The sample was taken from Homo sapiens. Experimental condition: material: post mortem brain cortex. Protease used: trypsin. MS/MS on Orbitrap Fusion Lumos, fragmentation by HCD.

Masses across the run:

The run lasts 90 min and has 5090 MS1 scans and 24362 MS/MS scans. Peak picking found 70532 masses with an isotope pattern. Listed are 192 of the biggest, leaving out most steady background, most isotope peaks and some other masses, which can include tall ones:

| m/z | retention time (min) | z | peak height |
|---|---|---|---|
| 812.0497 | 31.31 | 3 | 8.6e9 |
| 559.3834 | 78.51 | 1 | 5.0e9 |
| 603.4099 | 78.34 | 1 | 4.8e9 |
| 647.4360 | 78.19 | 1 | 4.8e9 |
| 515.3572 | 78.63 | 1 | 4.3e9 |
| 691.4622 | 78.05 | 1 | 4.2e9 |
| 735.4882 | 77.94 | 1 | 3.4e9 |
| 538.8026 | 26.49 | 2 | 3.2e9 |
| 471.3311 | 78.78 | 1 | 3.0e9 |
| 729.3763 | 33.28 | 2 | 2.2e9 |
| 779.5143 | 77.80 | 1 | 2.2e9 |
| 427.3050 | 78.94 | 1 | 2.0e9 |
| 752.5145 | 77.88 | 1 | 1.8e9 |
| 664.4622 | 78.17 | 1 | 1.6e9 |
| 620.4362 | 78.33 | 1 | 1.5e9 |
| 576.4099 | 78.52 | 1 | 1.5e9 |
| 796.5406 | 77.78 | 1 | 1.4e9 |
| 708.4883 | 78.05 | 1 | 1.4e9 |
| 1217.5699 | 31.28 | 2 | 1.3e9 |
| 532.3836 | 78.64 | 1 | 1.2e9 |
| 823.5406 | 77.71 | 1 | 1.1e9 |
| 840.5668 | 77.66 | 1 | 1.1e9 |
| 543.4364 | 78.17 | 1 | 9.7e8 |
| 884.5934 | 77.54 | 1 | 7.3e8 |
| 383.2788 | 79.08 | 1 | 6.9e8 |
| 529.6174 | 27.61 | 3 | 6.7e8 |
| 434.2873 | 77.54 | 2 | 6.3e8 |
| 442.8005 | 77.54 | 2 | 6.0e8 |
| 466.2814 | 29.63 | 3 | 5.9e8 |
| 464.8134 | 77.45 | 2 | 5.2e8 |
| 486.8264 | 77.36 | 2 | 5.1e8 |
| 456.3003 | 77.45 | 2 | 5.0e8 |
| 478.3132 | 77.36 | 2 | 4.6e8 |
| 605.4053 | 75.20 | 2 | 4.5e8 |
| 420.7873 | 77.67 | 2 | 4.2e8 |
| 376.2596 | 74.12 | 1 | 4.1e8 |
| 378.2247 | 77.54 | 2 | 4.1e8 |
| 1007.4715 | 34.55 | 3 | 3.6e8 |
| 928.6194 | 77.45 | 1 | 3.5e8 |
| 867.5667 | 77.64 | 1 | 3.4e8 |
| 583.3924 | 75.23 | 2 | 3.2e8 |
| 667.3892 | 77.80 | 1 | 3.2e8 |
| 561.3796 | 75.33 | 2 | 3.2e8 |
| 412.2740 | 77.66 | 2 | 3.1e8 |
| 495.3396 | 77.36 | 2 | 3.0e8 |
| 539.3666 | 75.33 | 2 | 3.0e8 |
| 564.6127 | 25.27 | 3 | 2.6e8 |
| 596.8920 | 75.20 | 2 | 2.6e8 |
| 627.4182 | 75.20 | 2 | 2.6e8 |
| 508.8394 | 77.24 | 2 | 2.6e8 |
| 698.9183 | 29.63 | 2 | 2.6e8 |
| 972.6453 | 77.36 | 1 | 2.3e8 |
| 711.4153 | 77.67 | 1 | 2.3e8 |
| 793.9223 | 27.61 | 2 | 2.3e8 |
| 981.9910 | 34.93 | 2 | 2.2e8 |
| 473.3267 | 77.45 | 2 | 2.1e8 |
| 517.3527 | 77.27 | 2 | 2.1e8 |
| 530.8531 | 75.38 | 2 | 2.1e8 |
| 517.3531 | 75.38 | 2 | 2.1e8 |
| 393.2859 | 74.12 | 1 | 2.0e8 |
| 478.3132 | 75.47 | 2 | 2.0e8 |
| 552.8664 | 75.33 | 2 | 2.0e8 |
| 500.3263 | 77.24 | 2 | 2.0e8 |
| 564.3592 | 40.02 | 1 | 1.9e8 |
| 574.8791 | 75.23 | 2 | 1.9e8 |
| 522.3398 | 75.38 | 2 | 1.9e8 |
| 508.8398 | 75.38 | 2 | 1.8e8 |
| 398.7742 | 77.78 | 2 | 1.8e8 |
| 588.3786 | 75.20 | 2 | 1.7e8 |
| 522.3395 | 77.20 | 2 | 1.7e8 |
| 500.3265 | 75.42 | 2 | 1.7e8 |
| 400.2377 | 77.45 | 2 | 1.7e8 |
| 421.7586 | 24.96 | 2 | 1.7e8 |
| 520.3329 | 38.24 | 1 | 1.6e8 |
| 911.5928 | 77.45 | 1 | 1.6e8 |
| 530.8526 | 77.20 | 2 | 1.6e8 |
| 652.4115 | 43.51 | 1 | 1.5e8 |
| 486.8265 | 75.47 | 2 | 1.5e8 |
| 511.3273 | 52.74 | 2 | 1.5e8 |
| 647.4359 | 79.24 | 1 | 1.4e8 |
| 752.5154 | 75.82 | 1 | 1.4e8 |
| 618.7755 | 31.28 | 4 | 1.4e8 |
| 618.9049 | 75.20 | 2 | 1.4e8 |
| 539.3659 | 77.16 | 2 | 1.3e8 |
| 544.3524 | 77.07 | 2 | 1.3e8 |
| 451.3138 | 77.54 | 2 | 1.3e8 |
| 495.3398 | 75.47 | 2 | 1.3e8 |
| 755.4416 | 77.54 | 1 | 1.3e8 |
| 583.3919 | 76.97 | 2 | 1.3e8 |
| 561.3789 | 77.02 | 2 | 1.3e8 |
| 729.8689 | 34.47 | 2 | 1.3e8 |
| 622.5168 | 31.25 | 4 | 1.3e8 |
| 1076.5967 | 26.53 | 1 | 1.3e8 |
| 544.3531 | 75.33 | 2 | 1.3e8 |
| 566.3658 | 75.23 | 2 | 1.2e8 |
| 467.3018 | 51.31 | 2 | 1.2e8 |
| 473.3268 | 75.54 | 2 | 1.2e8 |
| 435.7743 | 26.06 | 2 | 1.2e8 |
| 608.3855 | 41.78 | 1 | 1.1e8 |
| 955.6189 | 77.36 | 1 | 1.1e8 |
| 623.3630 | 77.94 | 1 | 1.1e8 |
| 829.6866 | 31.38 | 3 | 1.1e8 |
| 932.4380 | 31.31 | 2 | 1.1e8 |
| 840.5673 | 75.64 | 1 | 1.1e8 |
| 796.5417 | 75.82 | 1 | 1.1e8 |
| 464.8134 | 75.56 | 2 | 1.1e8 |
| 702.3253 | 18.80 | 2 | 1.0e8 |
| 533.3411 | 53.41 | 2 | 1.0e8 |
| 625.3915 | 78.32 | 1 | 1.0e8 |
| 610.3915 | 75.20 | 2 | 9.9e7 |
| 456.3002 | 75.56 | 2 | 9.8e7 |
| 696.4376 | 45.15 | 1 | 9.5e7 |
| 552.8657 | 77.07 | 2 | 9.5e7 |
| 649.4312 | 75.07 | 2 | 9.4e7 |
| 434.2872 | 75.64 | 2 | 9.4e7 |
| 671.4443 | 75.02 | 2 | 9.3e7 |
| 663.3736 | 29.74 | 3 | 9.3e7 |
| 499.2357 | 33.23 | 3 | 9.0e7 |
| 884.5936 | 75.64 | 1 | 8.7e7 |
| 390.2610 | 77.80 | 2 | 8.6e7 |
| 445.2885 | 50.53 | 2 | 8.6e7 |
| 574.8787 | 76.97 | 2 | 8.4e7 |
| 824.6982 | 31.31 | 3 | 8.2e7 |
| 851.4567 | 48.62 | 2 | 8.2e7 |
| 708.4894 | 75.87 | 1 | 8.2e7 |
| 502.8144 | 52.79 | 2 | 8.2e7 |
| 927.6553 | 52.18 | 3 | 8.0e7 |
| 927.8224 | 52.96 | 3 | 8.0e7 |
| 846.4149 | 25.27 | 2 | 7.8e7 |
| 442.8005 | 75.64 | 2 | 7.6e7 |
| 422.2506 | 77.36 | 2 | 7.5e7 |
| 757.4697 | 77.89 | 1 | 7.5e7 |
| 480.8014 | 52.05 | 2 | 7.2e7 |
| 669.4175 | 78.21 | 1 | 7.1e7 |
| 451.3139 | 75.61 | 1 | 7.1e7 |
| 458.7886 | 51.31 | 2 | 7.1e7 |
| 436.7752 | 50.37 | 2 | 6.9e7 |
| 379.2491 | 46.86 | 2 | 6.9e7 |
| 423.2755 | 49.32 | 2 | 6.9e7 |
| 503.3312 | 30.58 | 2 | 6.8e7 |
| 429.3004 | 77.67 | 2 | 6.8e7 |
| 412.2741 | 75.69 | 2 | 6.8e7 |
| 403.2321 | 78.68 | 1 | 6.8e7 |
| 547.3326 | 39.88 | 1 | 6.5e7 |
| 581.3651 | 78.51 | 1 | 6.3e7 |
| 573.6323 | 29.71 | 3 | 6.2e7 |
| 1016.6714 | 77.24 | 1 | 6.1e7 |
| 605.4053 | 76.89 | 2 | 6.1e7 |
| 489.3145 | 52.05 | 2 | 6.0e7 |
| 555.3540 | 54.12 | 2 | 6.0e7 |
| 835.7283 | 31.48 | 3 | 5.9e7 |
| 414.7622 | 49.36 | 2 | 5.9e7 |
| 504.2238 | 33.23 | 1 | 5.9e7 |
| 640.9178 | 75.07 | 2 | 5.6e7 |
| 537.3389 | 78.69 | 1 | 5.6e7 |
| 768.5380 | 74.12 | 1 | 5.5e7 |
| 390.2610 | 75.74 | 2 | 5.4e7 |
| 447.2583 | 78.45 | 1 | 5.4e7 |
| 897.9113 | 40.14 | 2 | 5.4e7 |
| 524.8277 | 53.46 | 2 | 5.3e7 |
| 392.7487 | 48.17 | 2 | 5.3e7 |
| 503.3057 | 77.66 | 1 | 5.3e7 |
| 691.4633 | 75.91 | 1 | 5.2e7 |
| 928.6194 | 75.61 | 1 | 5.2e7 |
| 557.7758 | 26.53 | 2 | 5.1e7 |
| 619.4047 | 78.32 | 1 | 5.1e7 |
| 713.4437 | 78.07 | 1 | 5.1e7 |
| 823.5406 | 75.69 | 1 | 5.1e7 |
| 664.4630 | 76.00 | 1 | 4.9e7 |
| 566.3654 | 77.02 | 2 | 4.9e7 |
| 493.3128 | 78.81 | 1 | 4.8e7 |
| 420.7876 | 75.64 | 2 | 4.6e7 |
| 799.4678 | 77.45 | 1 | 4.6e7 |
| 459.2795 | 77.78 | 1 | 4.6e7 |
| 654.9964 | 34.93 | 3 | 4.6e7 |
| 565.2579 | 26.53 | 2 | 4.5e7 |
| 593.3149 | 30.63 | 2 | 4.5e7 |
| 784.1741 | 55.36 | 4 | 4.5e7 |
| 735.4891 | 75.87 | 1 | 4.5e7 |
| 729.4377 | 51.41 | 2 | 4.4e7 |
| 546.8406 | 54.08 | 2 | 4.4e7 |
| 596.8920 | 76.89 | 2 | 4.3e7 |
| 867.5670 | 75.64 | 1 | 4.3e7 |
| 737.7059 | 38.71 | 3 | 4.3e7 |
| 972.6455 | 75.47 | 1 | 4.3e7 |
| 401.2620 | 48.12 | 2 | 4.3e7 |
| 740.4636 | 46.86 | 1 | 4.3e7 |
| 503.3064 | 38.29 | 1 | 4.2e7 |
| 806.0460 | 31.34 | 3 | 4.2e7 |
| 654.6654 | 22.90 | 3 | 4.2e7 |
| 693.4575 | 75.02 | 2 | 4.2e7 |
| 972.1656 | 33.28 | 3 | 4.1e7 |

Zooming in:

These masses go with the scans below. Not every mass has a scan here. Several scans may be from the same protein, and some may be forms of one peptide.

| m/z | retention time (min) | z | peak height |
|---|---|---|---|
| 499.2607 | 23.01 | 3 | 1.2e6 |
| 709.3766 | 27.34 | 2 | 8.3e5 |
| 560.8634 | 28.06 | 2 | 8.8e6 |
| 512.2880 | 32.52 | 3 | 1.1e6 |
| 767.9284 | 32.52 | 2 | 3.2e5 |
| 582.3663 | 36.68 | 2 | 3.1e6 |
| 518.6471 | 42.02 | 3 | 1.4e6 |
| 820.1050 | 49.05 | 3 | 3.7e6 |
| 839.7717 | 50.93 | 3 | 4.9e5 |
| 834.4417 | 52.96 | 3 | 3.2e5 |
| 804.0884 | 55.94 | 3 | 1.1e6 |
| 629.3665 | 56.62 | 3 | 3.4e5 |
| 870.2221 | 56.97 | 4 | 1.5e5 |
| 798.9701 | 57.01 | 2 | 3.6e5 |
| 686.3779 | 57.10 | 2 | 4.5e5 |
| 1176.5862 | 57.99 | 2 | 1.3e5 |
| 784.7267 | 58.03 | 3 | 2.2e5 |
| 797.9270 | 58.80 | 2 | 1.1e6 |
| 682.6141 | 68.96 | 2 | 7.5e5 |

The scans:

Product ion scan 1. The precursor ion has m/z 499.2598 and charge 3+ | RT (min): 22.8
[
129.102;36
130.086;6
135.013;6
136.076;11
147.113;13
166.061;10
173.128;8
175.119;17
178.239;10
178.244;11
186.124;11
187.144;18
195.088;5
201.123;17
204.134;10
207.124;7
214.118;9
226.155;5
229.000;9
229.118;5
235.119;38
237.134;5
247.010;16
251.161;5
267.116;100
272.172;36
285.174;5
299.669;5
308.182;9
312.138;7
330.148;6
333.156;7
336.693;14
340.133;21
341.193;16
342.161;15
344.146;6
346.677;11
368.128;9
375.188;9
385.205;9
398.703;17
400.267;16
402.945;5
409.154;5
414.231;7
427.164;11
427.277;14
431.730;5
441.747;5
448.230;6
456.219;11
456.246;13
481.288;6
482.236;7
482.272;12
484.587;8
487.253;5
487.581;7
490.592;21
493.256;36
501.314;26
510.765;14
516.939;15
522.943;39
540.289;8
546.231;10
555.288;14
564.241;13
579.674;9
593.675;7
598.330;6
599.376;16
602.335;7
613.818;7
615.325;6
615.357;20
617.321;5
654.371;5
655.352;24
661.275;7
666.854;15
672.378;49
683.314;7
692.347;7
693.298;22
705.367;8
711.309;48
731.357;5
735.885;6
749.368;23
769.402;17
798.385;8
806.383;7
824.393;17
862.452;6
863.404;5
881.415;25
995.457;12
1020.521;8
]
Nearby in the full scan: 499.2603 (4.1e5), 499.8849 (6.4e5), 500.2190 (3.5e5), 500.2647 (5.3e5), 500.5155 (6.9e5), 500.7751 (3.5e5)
ID: EYRDFLGNTKPR - 0.99
Fragment matches: 136.076 (immonium Y) | 175.119 (y1+) | 251.161 (y4++) | 272.172 (y2+) | 299.669 (y5-NH3++) | 308.182 (y5++) | 336.693 (y6++) | 400.267 (y3+) | 456.246 (y11+++) | 493.256 (prec-H2O+++) | 501.314 (y4+) | 546.231 (b4-H2O+) | 564.241 (b4+) | 598.330 (y5-NH3+) | 602.335 (y10++) | 615.357 (y5+) | 654.371 (y6-H2O+) | 655.352 (y6-NH3+) | 672.378 (y6+) | 683.314 (a5+) | 693.298 (b5-H2O+) | 711.309 (b5+) | 806.383 (b6-H2O+) | 824.393 (b6+) | 863.404 (b7-H2O+) | 881.415 (b7+) | 995.457 (b8+)

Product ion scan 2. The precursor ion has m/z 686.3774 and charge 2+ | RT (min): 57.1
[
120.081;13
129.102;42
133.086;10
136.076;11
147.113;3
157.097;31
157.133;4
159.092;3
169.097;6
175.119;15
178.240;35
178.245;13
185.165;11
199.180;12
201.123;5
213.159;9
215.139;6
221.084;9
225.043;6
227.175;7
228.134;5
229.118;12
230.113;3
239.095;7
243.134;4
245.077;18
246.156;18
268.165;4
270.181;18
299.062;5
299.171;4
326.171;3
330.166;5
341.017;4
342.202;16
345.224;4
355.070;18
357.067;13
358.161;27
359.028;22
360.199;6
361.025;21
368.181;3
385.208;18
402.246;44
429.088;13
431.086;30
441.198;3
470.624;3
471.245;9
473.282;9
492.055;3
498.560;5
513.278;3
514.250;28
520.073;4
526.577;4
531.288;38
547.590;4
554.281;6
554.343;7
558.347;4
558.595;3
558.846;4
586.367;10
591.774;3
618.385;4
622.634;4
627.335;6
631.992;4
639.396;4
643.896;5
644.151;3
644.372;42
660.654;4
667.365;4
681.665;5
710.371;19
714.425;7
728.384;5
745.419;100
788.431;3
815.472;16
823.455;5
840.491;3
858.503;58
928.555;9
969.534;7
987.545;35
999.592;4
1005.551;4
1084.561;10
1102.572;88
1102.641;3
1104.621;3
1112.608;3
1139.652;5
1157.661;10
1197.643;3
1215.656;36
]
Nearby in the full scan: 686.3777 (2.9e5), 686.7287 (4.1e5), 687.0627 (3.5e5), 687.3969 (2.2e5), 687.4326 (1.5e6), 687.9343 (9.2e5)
ID: (+43.01)-LLDELTLEGVAR - 0.85
Fragment matches: 129.102 (a1+) | 157.097 (b1+) | 175.119 (y1+) | 201.123 (internal LD-CO) | 215.139 (internal LT) | 228.134 (internal GVA) | 229.118 (internal LD) | 243.134 (internal EL) | 245.077 (internal DE) | 246.156 (y2+) | 270.181 (b2+) | 345.224 (y3+) | 358.161 (internal LDE) | 385.208 (b3+) | 402.246 (y4+) | 471.245 (internal LDEL) | 513.278 (y5-H2O+) | 514.250 (b4+) | 531.288 (y5+) | 627.335 (b5+) | 644.372 (y6+) | 710.371 (b6-H2O+) | 728.384 (b6+) | 745.419 (y7+) | 823.455 (b7-H2O+) | 840.491 (y8-H2O+) | 858.503 (y8+) | 969.534 (y9-H2O+) | 987.545 (y9+) | 1084.561 (y10-H2O+) | 1102.572 (y10+) | 1197.643 (b11+) | 1215.656 (y11+)

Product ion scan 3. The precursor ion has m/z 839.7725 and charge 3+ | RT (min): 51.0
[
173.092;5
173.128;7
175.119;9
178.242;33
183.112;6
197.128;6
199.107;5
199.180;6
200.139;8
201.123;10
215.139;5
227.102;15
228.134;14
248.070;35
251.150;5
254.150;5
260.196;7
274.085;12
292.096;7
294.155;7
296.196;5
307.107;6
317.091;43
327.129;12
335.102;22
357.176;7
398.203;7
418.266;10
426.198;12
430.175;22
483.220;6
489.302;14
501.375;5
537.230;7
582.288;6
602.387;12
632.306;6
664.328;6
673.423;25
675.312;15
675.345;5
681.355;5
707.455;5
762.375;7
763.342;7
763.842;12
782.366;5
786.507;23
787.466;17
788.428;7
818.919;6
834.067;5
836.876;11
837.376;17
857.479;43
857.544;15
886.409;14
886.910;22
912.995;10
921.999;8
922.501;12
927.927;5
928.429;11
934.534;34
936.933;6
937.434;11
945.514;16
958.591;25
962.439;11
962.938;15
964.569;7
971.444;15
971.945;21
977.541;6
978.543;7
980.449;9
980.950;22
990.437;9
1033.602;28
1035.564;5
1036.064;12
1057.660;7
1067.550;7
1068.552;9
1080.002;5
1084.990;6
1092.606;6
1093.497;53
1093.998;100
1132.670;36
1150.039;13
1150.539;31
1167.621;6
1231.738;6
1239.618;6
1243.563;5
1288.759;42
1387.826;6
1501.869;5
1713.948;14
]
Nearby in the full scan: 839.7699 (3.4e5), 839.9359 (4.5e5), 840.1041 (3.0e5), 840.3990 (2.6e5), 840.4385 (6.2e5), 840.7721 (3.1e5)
ID: (+43.01)-GM(+15.99)SLNLEPDNVGVVVFGNDKLIK - 0.90
Fragment matches: 248.070 (b2+) | 260.196 (y2+) | 307.107 (a3+) | 317.091 (b3-H2O+) | 327.129 (internal PDN) | 335.102 (b3+) | 357.176 (internal NLE) | 426.198 (internal PDNV) | 430.175 (b4-H2O+) | 483.220 (internal PDNVG) | 501.375 (y4+) | 582.288 (internal PDNVGV) | 675.312 (b6+) | 787.466 (y7+) | 857.479 (y16++) | 912.995 (y17-H2O++) | 921.999 (y17++) | 922.501 (y17++ M+1) | 934.534 (y8+) | 978.543 (y18++) | 1033.602 (y9+) | 1035.564 (y19++) | 1036.064 (y19++ M+1) | 1132.670 (y10+) | 1231.738 (y11+) | 1288.759 (y12+) | 1387.826 (y13+) | 1501.869 (y14+) | 1713.948 (y16+)

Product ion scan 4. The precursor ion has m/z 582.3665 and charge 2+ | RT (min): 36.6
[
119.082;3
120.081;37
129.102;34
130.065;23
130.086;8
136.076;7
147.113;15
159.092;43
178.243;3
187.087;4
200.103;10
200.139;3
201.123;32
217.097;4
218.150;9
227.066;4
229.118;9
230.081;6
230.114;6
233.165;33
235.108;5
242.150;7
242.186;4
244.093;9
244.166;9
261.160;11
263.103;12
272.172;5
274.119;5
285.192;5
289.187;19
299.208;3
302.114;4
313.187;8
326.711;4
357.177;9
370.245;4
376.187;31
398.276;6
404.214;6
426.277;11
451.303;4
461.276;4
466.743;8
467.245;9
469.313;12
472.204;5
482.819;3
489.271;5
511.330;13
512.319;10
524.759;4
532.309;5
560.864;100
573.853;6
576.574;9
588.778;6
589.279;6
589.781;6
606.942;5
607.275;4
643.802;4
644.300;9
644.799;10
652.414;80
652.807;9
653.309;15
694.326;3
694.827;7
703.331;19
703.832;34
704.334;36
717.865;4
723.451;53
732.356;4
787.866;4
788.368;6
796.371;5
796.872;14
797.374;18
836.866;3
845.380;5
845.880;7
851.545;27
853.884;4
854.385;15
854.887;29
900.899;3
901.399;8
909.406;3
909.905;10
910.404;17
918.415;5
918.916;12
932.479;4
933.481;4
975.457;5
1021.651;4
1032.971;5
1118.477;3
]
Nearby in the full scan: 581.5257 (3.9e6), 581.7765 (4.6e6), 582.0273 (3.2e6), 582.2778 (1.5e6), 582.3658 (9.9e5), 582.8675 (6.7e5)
ID: (+43.01)-VGLKAPGIIPR - 0.85
Fragment matches: 200.103 (b2+) | 272.172 (y2+) | 285.192 (a3+) | 313.187 (b3+) | 326.711 (y6++) | 426.277 (y8++) | 482.819 (y9++) | 511.330 (y10++) | 512.319 (b5+) | 573.853 (prec-NH3++) | 652.414 (y6+) | 723.451 (y7+) | 851.545 (y8+) | 1021.651 (y10+)

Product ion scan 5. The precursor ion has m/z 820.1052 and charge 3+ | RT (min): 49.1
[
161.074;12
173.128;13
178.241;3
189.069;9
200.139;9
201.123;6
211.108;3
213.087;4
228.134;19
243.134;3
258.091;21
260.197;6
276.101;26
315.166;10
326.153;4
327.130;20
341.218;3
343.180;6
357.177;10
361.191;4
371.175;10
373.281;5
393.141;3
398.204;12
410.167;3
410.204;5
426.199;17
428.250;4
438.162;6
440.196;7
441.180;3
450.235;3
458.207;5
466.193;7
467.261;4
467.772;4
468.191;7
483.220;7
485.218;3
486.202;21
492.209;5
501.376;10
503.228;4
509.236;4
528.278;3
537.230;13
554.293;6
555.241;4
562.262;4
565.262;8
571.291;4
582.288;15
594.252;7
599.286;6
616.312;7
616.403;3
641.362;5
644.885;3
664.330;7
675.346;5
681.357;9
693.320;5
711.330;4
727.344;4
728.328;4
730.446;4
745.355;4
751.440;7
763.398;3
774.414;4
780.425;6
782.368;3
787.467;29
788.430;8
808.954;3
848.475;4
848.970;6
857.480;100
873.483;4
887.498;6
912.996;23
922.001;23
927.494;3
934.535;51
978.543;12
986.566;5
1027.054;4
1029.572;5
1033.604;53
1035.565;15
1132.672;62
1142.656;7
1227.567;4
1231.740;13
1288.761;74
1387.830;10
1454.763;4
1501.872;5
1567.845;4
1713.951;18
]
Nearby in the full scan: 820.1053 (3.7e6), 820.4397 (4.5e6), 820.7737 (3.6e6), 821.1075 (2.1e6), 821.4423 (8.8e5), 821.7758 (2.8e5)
Compared with scan 3, the neutral mass is about 59.00 Da lighter. The peaks in common include that scan's y12+, y13+, y14+, y16+, y16++, y17++, y18++ and y19++. Moved by the same mass: scan 3's b2+ to 189.069, b3+ to 276.101, b6+ to 616.312.
ID: GMSLNLEPDNVGVVVFGNDKLIK - 0.99
Fragment matches: 161.074 (a2+) | 173.128 (internal SL-CO) | 189.069 (b2+) | 200.139 (internal LN-CO) | 201.123 (internal SL) | 213.087 (internal PD) | 228.134 (internal LN) | 243.134 (internal LE) | 258.091 (b3-H2O+) | 260.197 (y2+) | 276.101 (b3+) | 315.166 (internal SLN) | 327.130 (internal PDN) | 341.218 (internal LNL) | 357.177 (internal NLE) | 371.175 (b4-H2O+) | 373.281 (y3+) | 426.199 (internal PDNV) | 428.250 (internal SLNL) | 467.772 (y8++) | 483.220 (internal PDNVG) | 485.218 (b5-H2O+) | 486.202 (b5-NH3+) | 501.376 (y4+) | 503.228 (b5+) | 582.288 (internal PDNVGV) | 599.286 (b6-NH3+) | 616.312 (b6+) | 616.403 (y5+) | 644.885 (y12++) | 727.344 (b7-H2O+) | 728.328 (b7-NH3+) | 730.446 (y6+) | 745.355 (b7+) | 751.440 (y14++) | 787.467 (y7+) | 808.954 (y15++) | 848.475 (y16-H2O++) | 848.970 (y16-NH3++) | 857.480 (y16++) | 912.996 (y17-H2O++) | 922.001 (y17++) | 934.535 (y8+) | 978.543 (y18++) | 1027.054 (y19-NH3++) | 1033.604 (y9+) | 1035.565 (y19++) | 1132.672 (y10+) | 1227.567 (b12+) | 1231.740 (y11+) | 1288.761 (y12+) | 1387.830 (y13+) | 1501.872 (y14+) | 1713.951 (y16+)

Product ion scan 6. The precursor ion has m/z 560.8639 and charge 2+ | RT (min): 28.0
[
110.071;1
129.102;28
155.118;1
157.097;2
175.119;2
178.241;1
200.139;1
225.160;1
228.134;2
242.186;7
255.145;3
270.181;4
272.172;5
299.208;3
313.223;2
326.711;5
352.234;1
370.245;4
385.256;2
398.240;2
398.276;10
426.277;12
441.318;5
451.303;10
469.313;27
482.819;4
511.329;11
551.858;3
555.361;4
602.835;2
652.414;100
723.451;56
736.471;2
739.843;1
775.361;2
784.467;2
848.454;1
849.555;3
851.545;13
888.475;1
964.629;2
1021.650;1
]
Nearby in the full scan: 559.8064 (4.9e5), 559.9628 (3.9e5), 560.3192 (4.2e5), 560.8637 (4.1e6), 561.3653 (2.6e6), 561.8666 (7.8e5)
Against scan 4, the neutral mass is about 43.01 Da lighter. Recurring here: that scan's y6+, y6++, y7+, y8+, y8++, y9++, y10+ and y10++. Moved by the same mass: that scan's b2+ to 157.097, b3+ to 270.181, b5+ to 469.313.
ID: VGLKAPGIIPR - 0.99
Fragment matches: 129.102 (a2+) | 157.097 (b2+) | 175.119 (y1+) | 200.139 (internal KA) | 242.186 (a3+) | 255.145 (y2-NH3+) | 270.181 (b3+) | 272.172 (y2+) | 299.208 (internal GLK) | 313.223 (internal LKA) | 326.711 (y6++) | 370.245 (internal GLKA) | 385.256 (y3+) | 398.276 (b4+) | 426.277 (y8++) | 441.318 (a5+) | 451.303 (b5-H2O+) | 469.313 (b5+) | 482.819 (y9++) | 511.329 (y10++) | 551.858 (prec-H2O++) | 555.361 (y5+) | 652.414 (y6+) | 723.451 (y7+) | 736.471 (b8+) | 849.555 (b9+) | 851.545 (y8+) | 964.629 (y9+) | 1021.650 (y10+)

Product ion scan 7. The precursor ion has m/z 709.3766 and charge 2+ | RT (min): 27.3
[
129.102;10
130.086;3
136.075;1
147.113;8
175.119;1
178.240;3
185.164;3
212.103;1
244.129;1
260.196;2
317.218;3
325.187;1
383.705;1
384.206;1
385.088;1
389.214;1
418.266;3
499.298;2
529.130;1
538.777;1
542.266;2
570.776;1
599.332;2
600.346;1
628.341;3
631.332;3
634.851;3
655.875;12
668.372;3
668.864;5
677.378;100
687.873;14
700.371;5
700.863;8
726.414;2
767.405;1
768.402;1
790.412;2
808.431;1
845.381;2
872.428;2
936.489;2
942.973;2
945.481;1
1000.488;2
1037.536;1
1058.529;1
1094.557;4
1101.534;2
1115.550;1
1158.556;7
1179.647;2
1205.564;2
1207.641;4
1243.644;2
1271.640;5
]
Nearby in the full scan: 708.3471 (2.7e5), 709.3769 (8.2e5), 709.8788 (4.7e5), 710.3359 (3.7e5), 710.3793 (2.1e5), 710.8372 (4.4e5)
ID: (+43.01)-ISVREPM(+15.99)QTGIK - 0.65 / (+43.01)-ISVREP(+15.99)MQTGIK - 0.20
Fragment matches, taking the likeliest candidate: 129.102 (a1+) | 130.086 (y1-NH3+) | 147.113 (y1+) | 244.129 (b2+) | 260.196 (y2+) | 317.218 (y3+) | 325.187 (b3-H2O+) | 418.266 (y4+) | 499.298 (b4+) | 542.266 (b9-H2O++) | 570.776 (b10-H2O++) | 599.332 (y11-CH4SO++) | 600.346 (a5+) | 628.341 (b5+) | 631.332 (y11++) | 677.378 (prec-CH4SO++) | 700.371 (prec-H2O++) | 700.863 (prec-NH3++) | 726.414 (y7-CH4SO+) | 790.412 (y7+) | 808.431 (b7-CH4SO+) | 872.428 (b7+) | 936.489 (b8-CH4SO+) | 1000.488 (b8+) | 1037.536 (b9-CH4SO+) | 1058.529 (y9-NH3+) | 1094.557 (b10-CH4SO+) | 1101.534 (b9+) | 1158.556 (b10+) | 1207.641 (b11-CH4SO+) | 1243.644 (y11-H2O+) | 1271.640 (b11+)

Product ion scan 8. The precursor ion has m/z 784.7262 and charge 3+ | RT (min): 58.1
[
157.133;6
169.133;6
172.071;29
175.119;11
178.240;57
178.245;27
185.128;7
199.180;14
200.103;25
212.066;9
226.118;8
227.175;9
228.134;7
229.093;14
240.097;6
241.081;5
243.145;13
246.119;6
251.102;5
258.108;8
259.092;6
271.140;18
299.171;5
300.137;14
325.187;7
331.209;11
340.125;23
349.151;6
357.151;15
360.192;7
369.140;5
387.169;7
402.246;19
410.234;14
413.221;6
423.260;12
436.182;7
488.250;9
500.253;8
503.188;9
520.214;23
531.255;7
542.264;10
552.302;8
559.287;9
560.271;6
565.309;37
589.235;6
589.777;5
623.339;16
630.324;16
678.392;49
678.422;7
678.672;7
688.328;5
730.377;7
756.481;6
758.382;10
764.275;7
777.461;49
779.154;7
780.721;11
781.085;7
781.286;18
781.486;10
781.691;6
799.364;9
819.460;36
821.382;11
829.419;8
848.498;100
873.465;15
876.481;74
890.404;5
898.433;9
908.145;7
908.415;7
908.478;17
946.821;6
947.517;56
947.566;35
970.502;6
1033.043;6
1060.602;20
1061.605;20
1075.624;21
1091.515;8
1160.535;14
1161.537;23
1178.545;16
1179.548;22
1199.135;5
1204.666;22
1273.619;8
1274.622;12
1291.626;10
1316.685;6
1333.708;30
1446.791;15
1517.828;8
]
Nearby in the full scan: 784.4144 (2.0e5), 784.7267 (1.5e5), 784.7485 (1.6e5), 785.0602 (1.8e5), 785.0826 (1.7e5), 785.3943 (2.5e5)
ID: (+43.01)-QGQYSPMAIEEQVAVIYAGVR - 0.90
Fragment matches: 172.071 (b1+) | 175.119 (y1+) | 212.066 (b2-NH3+) | 228.134 (internal AGV) | 229.093 (b2+) | 299.171 (internal QVA) | 300.137 (internal PMA) | 331.209 (y3+) | 340.125 (b3-NH3+) | 349.151 (internal GQY) | 357.151 (b3+) | 387.169 (internal SPMA) | 402.246 (y4+) | 413.221 (internal PMAI) | 436.182 (internal GQYS) | 503.188 (b4-NH3+) | 520.214 (b4+) | 542.264 (internal PMAIE) | 565.309 (y5+) | 589.235 (b5-H2O+) | 678.392 (y6+) | 777.461 (y7+) | 848.498 (y8+) | 873.465 (y16++) | 947.566 (y9+) | 1075.624 (y10+) | 1204.666 (y11+) | 1316.685 (y12-NH3+) | 1333.708 (y12+) | 1446.791 (y13+) | 1517.828 (y14+)

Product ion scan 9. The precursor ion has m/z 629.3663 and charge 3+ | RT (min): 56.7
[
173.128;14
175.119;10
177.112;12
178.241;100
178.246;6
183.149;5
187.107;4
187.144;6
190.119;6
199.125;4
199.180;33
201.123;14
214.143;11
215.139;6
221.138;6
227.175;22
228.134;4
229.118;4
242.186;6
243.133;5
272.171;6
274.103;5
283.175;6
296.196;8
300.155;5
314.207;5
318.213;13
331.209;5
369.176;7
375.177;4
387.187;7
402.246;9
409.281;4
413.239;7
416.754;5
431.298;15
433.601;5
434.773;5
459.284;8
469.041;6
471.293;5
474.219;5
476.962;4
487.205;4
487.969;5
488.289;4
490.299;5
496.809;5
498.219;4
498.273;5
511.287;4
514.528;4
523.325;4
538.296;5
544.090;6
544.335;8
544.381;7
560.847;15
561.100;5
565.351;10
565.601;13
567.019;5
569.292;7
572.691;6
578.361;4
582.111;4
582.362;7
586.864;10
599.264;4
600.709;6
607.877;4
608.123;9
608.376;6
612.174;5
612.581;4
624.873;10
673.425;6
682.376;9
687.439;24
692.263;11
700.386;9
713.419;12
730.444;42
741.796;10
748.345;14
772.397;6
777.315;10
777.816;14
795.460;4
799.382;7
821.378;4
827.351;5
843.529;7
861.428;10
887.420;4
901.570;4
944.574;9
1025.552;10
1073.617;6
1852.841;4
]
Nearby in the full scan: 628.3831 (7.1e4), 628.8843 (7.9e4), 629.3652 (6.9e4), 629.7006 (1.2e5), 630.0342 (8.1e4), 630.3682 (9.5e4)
ID: ILSISADIETIGEILK(+43.01)K - 0.90
Fragment matches: 199.180 (a2+) | 227.175 (b2+) | 274.103 (internal SAD) | 296.196 (b3-H2O+) | 300.155 (internal ADI) | 314.207 (b3+) | 318.213 (y2+) | 387.187 (internal ISAD) | 409.281 (b4-H2O+) | 413.239 (internal IGEI) | 431.298 (y3+) | 544.381 (y4+) | 673.425 (y5+) | 682.376 (b7-H2O+) | 700.386 (b7+) | 713.419 (y6-NH3+) | 730.444 (y6+) | 795.460 (b8-H2O+) | 843.529 (y7+) | 944.574 (y8+) | 1025.552 (b10-H2O+) | 1073.617 (y9+)

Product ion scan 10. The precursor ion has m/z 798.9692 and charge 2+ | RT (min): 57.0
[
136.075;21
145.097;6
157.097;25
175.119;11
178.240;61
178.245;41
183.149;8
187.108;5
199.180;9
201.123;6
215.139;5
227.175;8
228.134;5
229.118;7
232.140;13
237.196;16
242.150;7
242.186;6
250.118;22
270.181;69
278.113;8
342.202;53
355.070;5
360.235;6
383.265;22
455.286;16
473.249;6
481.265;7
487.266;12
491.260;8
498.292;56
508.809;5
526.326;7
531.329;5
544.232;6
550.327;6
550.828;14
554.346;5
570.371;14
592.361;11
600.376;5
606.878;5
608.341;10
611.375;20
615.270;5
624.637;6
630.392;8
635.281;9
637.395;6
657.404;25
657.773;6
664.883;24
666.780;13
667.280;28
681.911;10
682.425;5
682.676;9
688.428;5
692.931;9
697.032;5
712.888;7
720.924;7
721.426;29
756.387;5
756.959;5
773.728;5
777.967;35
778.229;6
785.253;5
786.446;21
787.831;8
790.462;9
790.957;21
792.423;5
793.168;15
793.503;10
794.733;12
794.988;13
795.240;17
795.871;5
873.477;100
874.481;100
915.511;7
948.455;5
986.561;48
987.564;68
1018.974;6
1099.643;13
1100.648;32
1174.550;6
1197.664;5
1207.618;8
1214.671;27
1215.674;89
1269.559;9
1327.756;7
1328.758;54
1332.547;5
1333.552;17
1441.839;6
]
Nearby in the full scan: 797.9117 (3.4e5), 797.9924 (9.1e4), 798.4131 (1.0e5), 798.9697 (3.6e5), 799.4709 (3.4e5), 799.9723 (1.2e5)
ID: (+43.01)-IILDLISESPIKGR - 0.85
Fragment matches: 157.097 (b1+) | 175.119 (y1+) | 232.140 (y2+) | 242.186 (a2+) | 270.181 (b2+) | 342.202 (internal ILD) | 360.235 (y3+) | 383.265 (b3+) | 455.286 (internal ILDL) | 498.292 (b4+) | 550.327 (y10++) | 570.371 (y5+) | 611.375 (b5+) | 657.404 (y6+) | 720.924 (y13++) | 786.446 (y7+) | 790.462 (prec-NH3++) | 873.477 (y8+) | 874.481 (y8+ M+1) | 986.561 (y9+) | 1099.643 (y10+) | 1214.671 (y11+) | 1327.756 (y12+)

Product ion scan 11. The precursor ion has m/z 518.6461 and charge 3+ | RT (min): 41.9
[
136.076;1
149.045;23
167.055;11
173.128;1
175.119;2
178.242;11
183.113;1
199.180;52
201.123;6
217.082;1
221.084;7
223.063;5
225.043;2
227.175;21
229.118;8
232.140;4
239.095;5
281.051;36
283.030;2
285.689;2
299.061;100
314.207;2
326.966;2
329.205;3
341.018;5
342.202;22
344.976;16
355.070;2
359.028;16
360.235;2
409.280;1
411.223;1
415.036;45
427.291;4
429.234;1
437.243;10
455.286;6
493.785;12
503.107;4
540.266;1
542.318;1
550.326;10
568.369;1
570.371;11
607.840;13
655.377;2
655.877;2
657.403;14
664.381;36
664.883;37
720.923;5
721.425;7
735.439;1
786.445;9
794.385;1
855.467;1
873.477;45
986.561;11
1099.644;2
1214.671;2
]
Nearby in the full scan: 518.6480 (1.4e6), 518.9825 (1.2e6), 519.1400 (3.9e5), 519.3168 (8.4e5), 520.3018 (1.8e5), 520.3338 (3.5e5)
Compared with scan 10, the neutral mass is about 43.01 Da lighter. The peaks in common include scan 10's y6+, y7+, y8+, y9+, y10+, y10++, y11+ and y13++. Moved by the same mass: that scan's b2+ to 227.175, b4+ to 455.286, b5+ to 568.369.
ID: IILDLISESPIKGR - 0.99
Fragment matches: 173.128 (internal IS-CO) | 175.119 (y1+) | 183.113 (internal IS-H2O) | 199.180 (a2+) | 201.123 (internal IS) | 217.082 (internal SE) | 227.175 (b2+) | 229.118 (internal LD) | 232.140 (y2+) | 285.689 (y5++) | 314.207 (internal LIS) | 329.205 (y6++) | 342.202 (internal ILD) | 360.235 (y3+) | 427.291 (a4+) | 429.234 (internal DLIS) | 437.243 (y8++) | 455.286 (b4+) | 493.785 (y9++) | 550.326 (y10++) | 568.369 (b5+) | 570.371 (y5+) | 607.840 (y11++) | 655.377 (y12-H2O++) | 655.877 (y12-H2O++ M+1) | 657.403 (y6+) | 664.381 (y12++) | 664.883 (y12++ M+1) | 720.923 (y13++) | 721.425 (y13++ M+1) | 786.445 (y7+) | 855.467 (y8-H2O+) | 873.477 (y8+) | 986.561 (y9+) | 1099.644 (y10+) | 1214.671 (y11+)

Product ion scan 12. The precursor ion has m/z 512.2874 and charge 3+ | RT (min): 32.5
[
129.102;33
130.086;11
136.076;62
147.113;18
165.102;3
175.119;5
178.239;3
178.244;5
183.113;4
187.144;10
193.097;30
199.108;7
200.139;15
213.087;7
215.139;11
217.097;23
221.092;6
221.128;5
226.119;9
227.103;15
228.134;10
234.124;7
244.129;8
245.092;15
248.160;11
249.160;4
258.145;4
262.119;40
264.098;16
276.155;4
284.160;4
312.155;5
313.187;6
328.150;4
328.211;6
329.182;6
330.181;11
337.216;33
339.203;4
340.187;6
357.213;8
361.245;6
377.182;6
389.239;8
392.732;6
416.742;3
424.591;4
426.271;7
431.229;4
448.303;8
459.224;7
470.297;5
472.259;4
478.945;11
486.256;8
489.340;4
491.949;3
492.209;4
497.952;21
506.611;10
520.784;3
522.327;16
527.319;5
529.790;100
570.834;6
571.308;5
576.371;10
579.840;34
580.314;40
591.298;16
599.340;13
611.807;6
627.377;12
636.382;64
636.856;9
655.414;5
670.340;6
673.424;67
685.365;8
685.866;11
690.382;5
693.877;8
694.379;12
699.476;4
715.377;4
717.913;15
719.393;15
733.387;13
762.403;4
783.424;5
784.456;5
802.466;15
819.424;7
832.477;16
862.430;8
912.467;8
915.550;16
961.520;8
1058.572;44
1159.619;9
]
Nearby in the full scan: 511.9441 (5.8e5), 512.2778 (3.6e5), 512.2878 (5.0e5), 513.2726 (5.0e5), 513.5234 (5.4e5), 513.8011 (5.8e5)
ID: (+43.01)-GYLDKLEPSKITK - 0.85
Fragment matches: 129.102 (y1-H2O+) | 130.086 (y1-NH3+) | 136.076 (immonium Y) | 147.113 (y1+) | 248.160 (y2+) | 264.098 (b2+) | 313.187 (internal PSK) | 328.211 (y6-H2O++) | 337.216 (y6++) | 340.187 (internal LEP) | 357.213 (internal LDK) | 361.245 (y3+) | 377.182 (b3+) | 392.732 (y7-H2O++) | 424.591 (y11+++) | 426.271 (internal PSKI) | 470.297 (internal LDKL) | 478.945 (y12+++) | 486.256 (internal DKLE) | 489.340 (y4+) | 492.209 (b4+) | 506.611 (prec-NH3+++) | 522.327 (y9++) | 527.319 (internal PSKIT) | 570.834 (y10-H2O++) | 576.371 (y5+) | 579.840 (y10++) | 627.377 (y11-H2O++) | 636.382 (y11++) | 655.414 (y6-H2O+) | 673.424 (y6+) | 685.866 (b12-H2O++) | 715.377 (b6-H2O+) | 717.913 (y12++) | 733.387 (b6+) | 784.456 (y7-H2O+) | 802.466 (y7+) | 862.430 (b7+) | 915.550 (y8+)

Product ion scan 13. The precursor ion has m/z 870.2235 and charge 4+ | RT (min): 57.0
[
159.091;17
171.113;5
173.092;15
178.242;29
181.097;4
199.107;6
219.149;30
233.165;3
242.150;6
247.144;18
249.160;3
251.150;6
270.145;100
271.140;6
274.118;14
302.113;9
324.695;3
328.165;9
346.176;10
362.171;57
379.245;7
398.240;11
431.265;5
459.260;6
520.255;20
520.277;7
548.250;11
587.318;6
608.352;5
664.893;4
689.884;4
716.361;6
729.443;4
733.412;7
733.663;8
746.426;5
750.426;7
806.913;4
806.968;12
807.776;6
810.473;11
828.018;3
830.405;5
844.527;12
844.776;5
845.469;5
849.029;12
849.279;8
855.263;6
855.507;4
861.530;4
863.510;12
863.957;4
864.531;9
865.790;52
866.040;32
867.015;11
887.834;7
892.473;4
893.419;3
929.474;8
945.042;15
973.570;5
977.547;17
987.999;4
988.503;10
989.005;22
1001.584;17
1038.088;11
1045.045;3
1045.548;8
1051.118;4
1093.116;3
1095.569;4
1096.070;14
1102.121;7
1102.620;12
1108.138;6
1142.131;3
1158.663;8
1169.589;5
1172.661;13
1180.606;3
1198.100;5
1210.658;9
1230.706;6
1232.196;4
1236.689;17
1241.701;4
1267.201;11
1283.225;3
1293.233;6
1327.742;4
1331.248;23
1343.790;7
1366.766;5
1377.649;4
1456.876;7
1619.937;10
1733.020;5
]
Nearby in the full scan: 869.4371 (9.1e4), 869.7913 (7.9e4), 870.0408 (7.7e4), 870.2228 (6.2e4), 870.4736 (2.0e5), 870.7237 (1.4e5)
ID: FVDWPTFLQENVLYILAARPNSAAIHLKPPG - 0.99
Fragment matches: 159.091 (immonium W) | 171.113 (internal PT-CO) | 173.092 (y2+) | 181.097 (internal PT-H2O) | 199.107 (internal PT) | 219.149 (a2+) | 242.150 (internal LQ) | 247.144 (b2+) | 251.150 (internal IH) | 270.145 (y3+) | 274.118 (internal DW-CO) | 302.113 (internal DW) | 324.695 (y6++) | 328.165 (internal PTF-H2O) | 346.176 (internal PTF) | 362.171 (b3+) | 379.245 (internal HLK) | 398.240 (y4+) | 459.260 (internal PTFL) | 520.255 (a4+) | 548.250 (b4+) | 587.318 (internal PTFLQ) | 716.361 (internal PTFLQE) | 750.426 (y15++) | 806.968 (y16++) | 863.510 (y17++) | 893.419 (b7+) | 945.042 (y18++) | 977.547 (y27+++) | 1001.584 (y19++) | 1051.118 (y20++) | 1108.138 (y21++) | 1172.661 (y22++) | 1236.689 (y23++) | 1293.233 (y24++) | 1366.766 (y25++) | 1377.649 (b11+)

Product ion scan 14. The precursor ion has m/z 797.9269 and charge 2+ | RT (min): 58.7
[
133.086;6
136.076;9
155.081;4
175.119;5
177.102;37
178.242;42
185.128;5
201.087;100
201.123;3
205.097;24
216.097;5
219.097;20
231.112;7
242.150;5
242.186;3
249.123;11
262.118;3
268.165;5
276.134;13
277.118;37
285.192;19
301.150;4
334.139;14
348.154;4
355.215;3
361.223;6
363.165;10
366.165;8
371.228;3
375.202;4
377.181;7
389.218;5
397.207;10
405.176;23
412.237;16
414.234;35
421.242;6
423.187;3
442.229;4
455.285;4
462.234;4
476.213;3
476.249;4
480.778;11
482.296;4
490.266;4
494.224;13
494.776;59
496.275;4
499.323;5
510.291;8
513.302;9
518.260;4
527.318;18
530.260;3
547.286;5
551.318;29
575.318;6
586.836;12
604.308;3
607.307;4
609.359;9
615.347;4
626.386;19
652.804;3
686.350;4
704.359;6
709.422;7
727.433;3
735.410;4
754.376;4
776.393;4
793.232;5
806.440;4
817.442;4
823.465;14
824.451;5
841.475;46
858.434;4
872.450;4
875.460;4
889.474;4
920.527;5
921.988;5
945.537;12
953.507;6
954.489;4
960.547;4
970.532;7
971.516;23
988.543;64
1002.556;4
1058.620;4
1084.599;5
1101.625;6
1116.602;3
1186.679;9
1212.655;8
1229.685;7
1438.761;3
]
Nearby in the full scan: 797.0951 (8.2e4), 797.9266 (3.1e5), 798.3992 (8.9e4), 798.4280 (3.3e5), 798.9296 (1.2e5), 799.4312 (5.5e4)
ID: (+43.01)-LKEIVTNFLAGFEA - 0.70 / LK(+43.01)EIVTNFLAGFEA - 0.05
Fragment matches, taking the likeliest candidate: 177.102 (internal GF-CO) | 185.128 (internal LA) | 201.087 (y2-H2O+) | 201.123 (internal VT) | 205.097 (internal GF) | 216.097 (internal TN) | 219.097 (y2+) | 242.150 (internal LAG) | 249.123 (internal FE-CO) | 262.118 (internal NF) | 268.165 (b2-NH3+) | 276.134 (internal AGF) | 277.118 (internal FE) | 285.192 (b2+) | 334.139 (internal GFE) | 348.154 (y3-H2O+) | 363.165 (internal TNF) | 366.165 (y3+) | 371.228 (internal KEI) | 375.202 (internal NFL) | 389.218 (internal FLAG) | 397.207 (b3-NH3+) | 405.176 (y4-H2O+) | 412.237 (b7-H2O++) | 414.234 (b3+) | 421.242 (b7++) | 423.187 (y4+) | 462.234 (internal VTNF) | 476.213 (y5-H2O+) | 476.249 (internal TNFL) | 494.224 (y5+) | 494.776 (b8++) | 499.323 (a4+) | 510.291 (b4-NH3+) | 527.318 (b4+) | 551.318 (b9++) | 586.836 (b10++) | 607.307 (y6+) | 609.359 (b5-NH3+) | 615.347 (b11++) | 626.386 (b5+) | 709.422 (b6-H2O+) | 727.433 (b6+) | 754.376 (y7+) | 823.465 (b7-H2O+) | 824.451 (b7-NH3+) | 841.475 (b7+) | 960.547 (a8+) | 970.532 (b8-H2O+) | 971.516 (b8-NH3+) | 988.543 (b8+) | 1084.599 (b9-NH3+) | 1101.625 (b9+) | 1212.655 (b11-NH3+) | 1229.685 (b11+) | 1438.761 (y13+)

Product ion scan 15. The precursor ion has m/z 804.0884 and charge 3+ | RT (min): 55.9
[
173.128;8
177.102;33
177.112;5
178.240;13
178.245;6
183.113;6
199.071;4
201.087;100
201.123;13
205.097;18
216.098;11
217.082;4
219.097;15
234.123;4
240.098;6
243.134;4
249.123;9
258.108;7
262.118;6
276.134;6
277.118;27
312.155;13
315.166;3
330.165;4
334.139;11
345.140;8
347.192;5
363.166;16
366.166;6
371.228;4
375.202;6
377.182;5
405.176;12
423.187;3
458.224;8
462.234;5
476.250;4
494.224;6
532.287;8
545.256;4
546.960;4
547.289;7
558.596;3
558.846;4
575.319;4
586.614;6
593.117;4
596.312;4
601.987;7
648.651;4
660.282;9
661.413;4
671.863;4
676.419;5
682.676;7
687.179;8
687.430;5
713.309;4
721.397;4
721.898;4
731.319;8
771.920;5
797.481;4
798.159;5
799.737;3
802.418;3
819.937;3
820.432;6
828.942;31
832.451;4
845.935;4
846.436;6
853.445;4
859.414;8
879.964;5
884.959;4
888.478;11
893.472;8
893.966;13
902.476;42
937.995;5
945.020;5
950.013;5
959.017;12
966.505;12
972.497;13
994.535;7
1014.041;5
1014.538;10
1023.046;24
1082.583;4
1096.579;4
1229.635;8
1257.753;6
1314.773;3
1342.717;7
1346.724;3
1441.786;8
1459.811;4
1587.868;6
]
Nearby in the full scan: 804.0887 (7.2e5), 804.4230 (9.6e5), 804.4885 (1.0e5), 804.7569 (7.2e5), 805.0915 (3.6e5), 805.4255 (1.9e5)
ID: ISEQSDAKLKEIVTNFLAGFEA - 0.99
Fragment matches: 173.128 (a2+) | 177.102 (internal GF-CO) | 183.113 (b2-H2O+) | 199.071 (internal SE-H2O) | 201.087 (y2-H2O+) | 201.123 (b2+) | 205.097 (internal GF) | 216.098 (internal QS) | 217.082 (internal SE) | 219.097 (y2+) | 234.123 (internal NF-CO) | 240.098 (internal EQ-H2O) | 243.134 (internal EI) | 249.123 (internal FE-CO) | 258.108 (internal EQ) | 262.118 (internal NF) | 276.134 (internal AGF) | 277.118 (internal FE) | 312.155 (b3-H2O+) | 315.166 (internal DAK) | 330.165 (b3+) | 334.139 (internal GFE) | 345.140 (internal SEQ) | 363.166 (internal TNF) | 366.166 (y3+) | 371.228 (internal LKE) | 375.202 (internal NFL) | 405.176 (y4-H2O+) | 423.187 (y4+) | 458.224 (b4+) | 462.234 (internal VTNF) | 476.250 (internal TNFL) | 494.224 (y5+) | 545.256 (b5+) | 660.282 (b6+) | 671.863 (b12++) | 713.309 (b7-H2O+) | 721.397 (b13++) | 721.898 (b13++ M+1) | 731.319 (b7+) | 771.920 (b14++) | 819.937 (b15-H2O++) | 820.432 (b15-NH3++) | 828.942 (b15++) | 859.414 (b8+) | 893.472 (b16-H2O++) | 893.966 (b16-NH3++) | 902.476 (b16++) | 950.013 (b17-H2O++) | 959.017 (b17++) | 972.497 (b9+) | 994.535 (b18++) | 1014.041 (b19-H2O++) | 1014.538 (b19-NH3++) | 1023.046 (b19++) | 1082.583 (b10-H2O+) | 1096.579 (b20++) | 1229.635 (b11+) | 1342.717 (b12+) | 1441.786 (b13+)

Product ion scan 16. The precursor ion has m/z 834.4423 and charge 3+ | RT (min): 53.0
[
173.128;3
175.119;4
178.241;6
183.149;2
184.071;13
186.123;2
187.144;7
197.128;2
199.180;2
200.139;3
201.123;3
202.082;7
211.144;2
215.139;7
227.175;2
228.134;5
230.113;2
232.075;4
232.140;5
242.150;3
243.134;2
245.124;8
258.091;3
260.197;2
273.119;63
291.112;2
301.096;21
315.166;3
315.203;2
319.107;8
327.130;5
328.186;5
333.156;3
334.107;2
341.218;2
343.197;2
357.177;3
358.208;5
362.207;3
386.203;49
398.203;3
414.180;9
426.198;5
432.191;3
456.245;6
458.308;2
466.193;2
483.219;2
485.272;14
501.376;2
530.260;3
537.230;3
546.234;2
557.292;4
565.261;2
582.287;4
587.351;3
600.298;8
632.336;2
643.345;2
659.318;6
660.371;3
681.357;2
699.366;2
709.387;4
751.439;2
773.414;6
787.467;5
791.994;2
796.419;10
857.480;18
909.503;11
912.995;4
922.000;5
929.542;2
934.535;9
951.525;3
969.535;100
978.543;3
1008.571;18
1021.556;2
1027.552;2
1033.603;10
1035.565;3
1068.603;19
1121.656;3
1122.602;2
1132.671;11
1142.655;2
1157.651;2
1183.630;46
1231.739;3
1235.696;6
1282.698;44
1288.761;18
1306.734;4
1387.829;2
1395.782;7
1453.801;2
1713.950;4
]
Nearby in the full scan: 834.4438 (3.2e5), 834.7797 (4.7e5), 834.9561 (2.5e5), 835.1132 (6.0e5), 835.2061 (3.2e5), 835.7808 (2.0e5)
Relative to scan 3, this peptide measures about 15.99 Da lighter. Shared peaks include scan 3's y11+, y12+, y13+, y16+, y16++, y17++, y18++ and y19++. Moved by the same mass: scan 3's b2+ to 232.075, b3+ to 319.107, b6+ to 659.318.
ID: (+43.01)-GMSLNLEPDNVGVVVFGNDKLIK - 0.85
Fragment matches: 187.144 (y3++) | 232.075 (b2+) | 260.197 (y2+) | 291.112 (a3+) | 301.096 (b3-H2O+) | 315.166 (internal SLN) | 319.107 (b3+) | 327.130 (internal PDN) | 341.218 (internal LNL) | 357.177 (internal NLE) | 414.180 (b4-H2O+) | 426.198 (internal PDNV) | 432.191 (b4+) | 483.219 (internal PDNVG) | 501.376 (y4+) | 546.234 (b5+) | 582.287 (internal PDNVGV) | 659.318 (b6+) | 751.439 (y14++) | 787.467 (y7+) | 857.480 (y16++) | 912.995 (y17-H2O++) | 922.000 (y17++) | 934.535 (y8+) | 969.535 (y18-H2O++) | 978.543 (y18++) | 1033.603 (y9+) | 1035.565 (y19++) | 1132.671 (y10+) | 1231.739 (y11+) | 1288.761 (y12+) | 1387.829 (y13+) | 1713.950 (y16+)

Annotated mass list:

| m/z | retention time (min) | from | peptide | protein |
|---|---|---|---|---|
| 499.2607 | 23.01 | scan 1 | EYRDFLGNTKPR | SLC30A9 |
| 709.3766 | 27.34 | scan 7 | (+43.01)-ISVREPM(+15.99)QTGIK (site uncertain) | ATP5F1A |
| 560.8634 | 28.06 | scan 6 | VGLKAPGIIPR | ATP5F1A |
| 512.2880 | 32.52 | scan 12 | (+43.01)-GYLDKLEPSKITK | ATP5F1A |
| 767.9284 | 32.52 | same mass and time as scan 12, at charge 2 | (+43.01)-GYLDKLEPSKITK | ATP5F1A |
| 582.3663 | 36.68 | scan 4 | (+43.01)-VGLKAPGIIPR | ATP5F1A |
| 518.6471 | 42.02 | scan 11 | IILDLISESPIKGR | HNRNPK |
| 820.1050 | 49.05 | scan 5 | GMSLNLEPDNVGVVVFGNDKLIK | ATP5F1A |
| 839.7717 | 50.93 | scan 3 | (+43.01)-GM(+15.99)SLNLEPDNVGVVVFGNDKLIK | ATP5F1A |
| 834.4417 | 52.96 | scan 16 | (+43.01)-GMSLNLEPDNVGVVVFGNDKLIK | ATP5F1A |
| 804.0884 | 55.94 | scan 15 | ISEQSDAKLKEIVTNFLAGFEA | ATP5F1A |
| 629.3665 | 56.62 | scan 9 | ILSISADIETIGEILK(+43.01)K | HNRNPK |
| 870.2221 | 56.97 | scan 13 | FVDWPTFLQENVLYILAARPNSAAIHLKPPG | PHF24 |
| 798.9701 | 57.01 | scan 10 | (+43.01)-IILDLISESPIKGR | HNRNPK |
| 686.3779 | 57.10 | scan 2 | (+43.01)-LLDELTLEGVAR | SIRT2 |
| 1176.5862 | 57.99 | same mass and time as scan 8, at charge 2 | (+43.01)-QGQYSPMAIEEQVAVIYAGVR | ATP5F1A |
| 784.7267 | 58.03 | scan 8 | (+43.01)-QGQYSPMAIEEQVAVIYAGVR | ATP5F1A |
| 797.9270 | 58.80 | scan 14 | (+43.01)-LKEIVTNFLAGFEA (uncertain) | ATP5F1A, if the peptide is right |
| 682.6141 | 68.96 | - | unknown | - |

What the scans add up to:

- Scans 3, 4, 5, 6, 7, 8, 12, 15 and 16: 6 peptides of ATP synthase F(1) complex subunit alpha, mitochondrial (ATP5F1A, P25705). These scans cover residues 104-126, 172-194, 473-506 and 532-553 of its 553 residues. Scan 14 may belong here too.
- Scans 9, 10 and 11: 2 peptides of Heterogeneous nuclear ribonucleoprotein K (HNRNPK, P61978). These scans cover residues 87-103 and 208-221 of its 463 residues.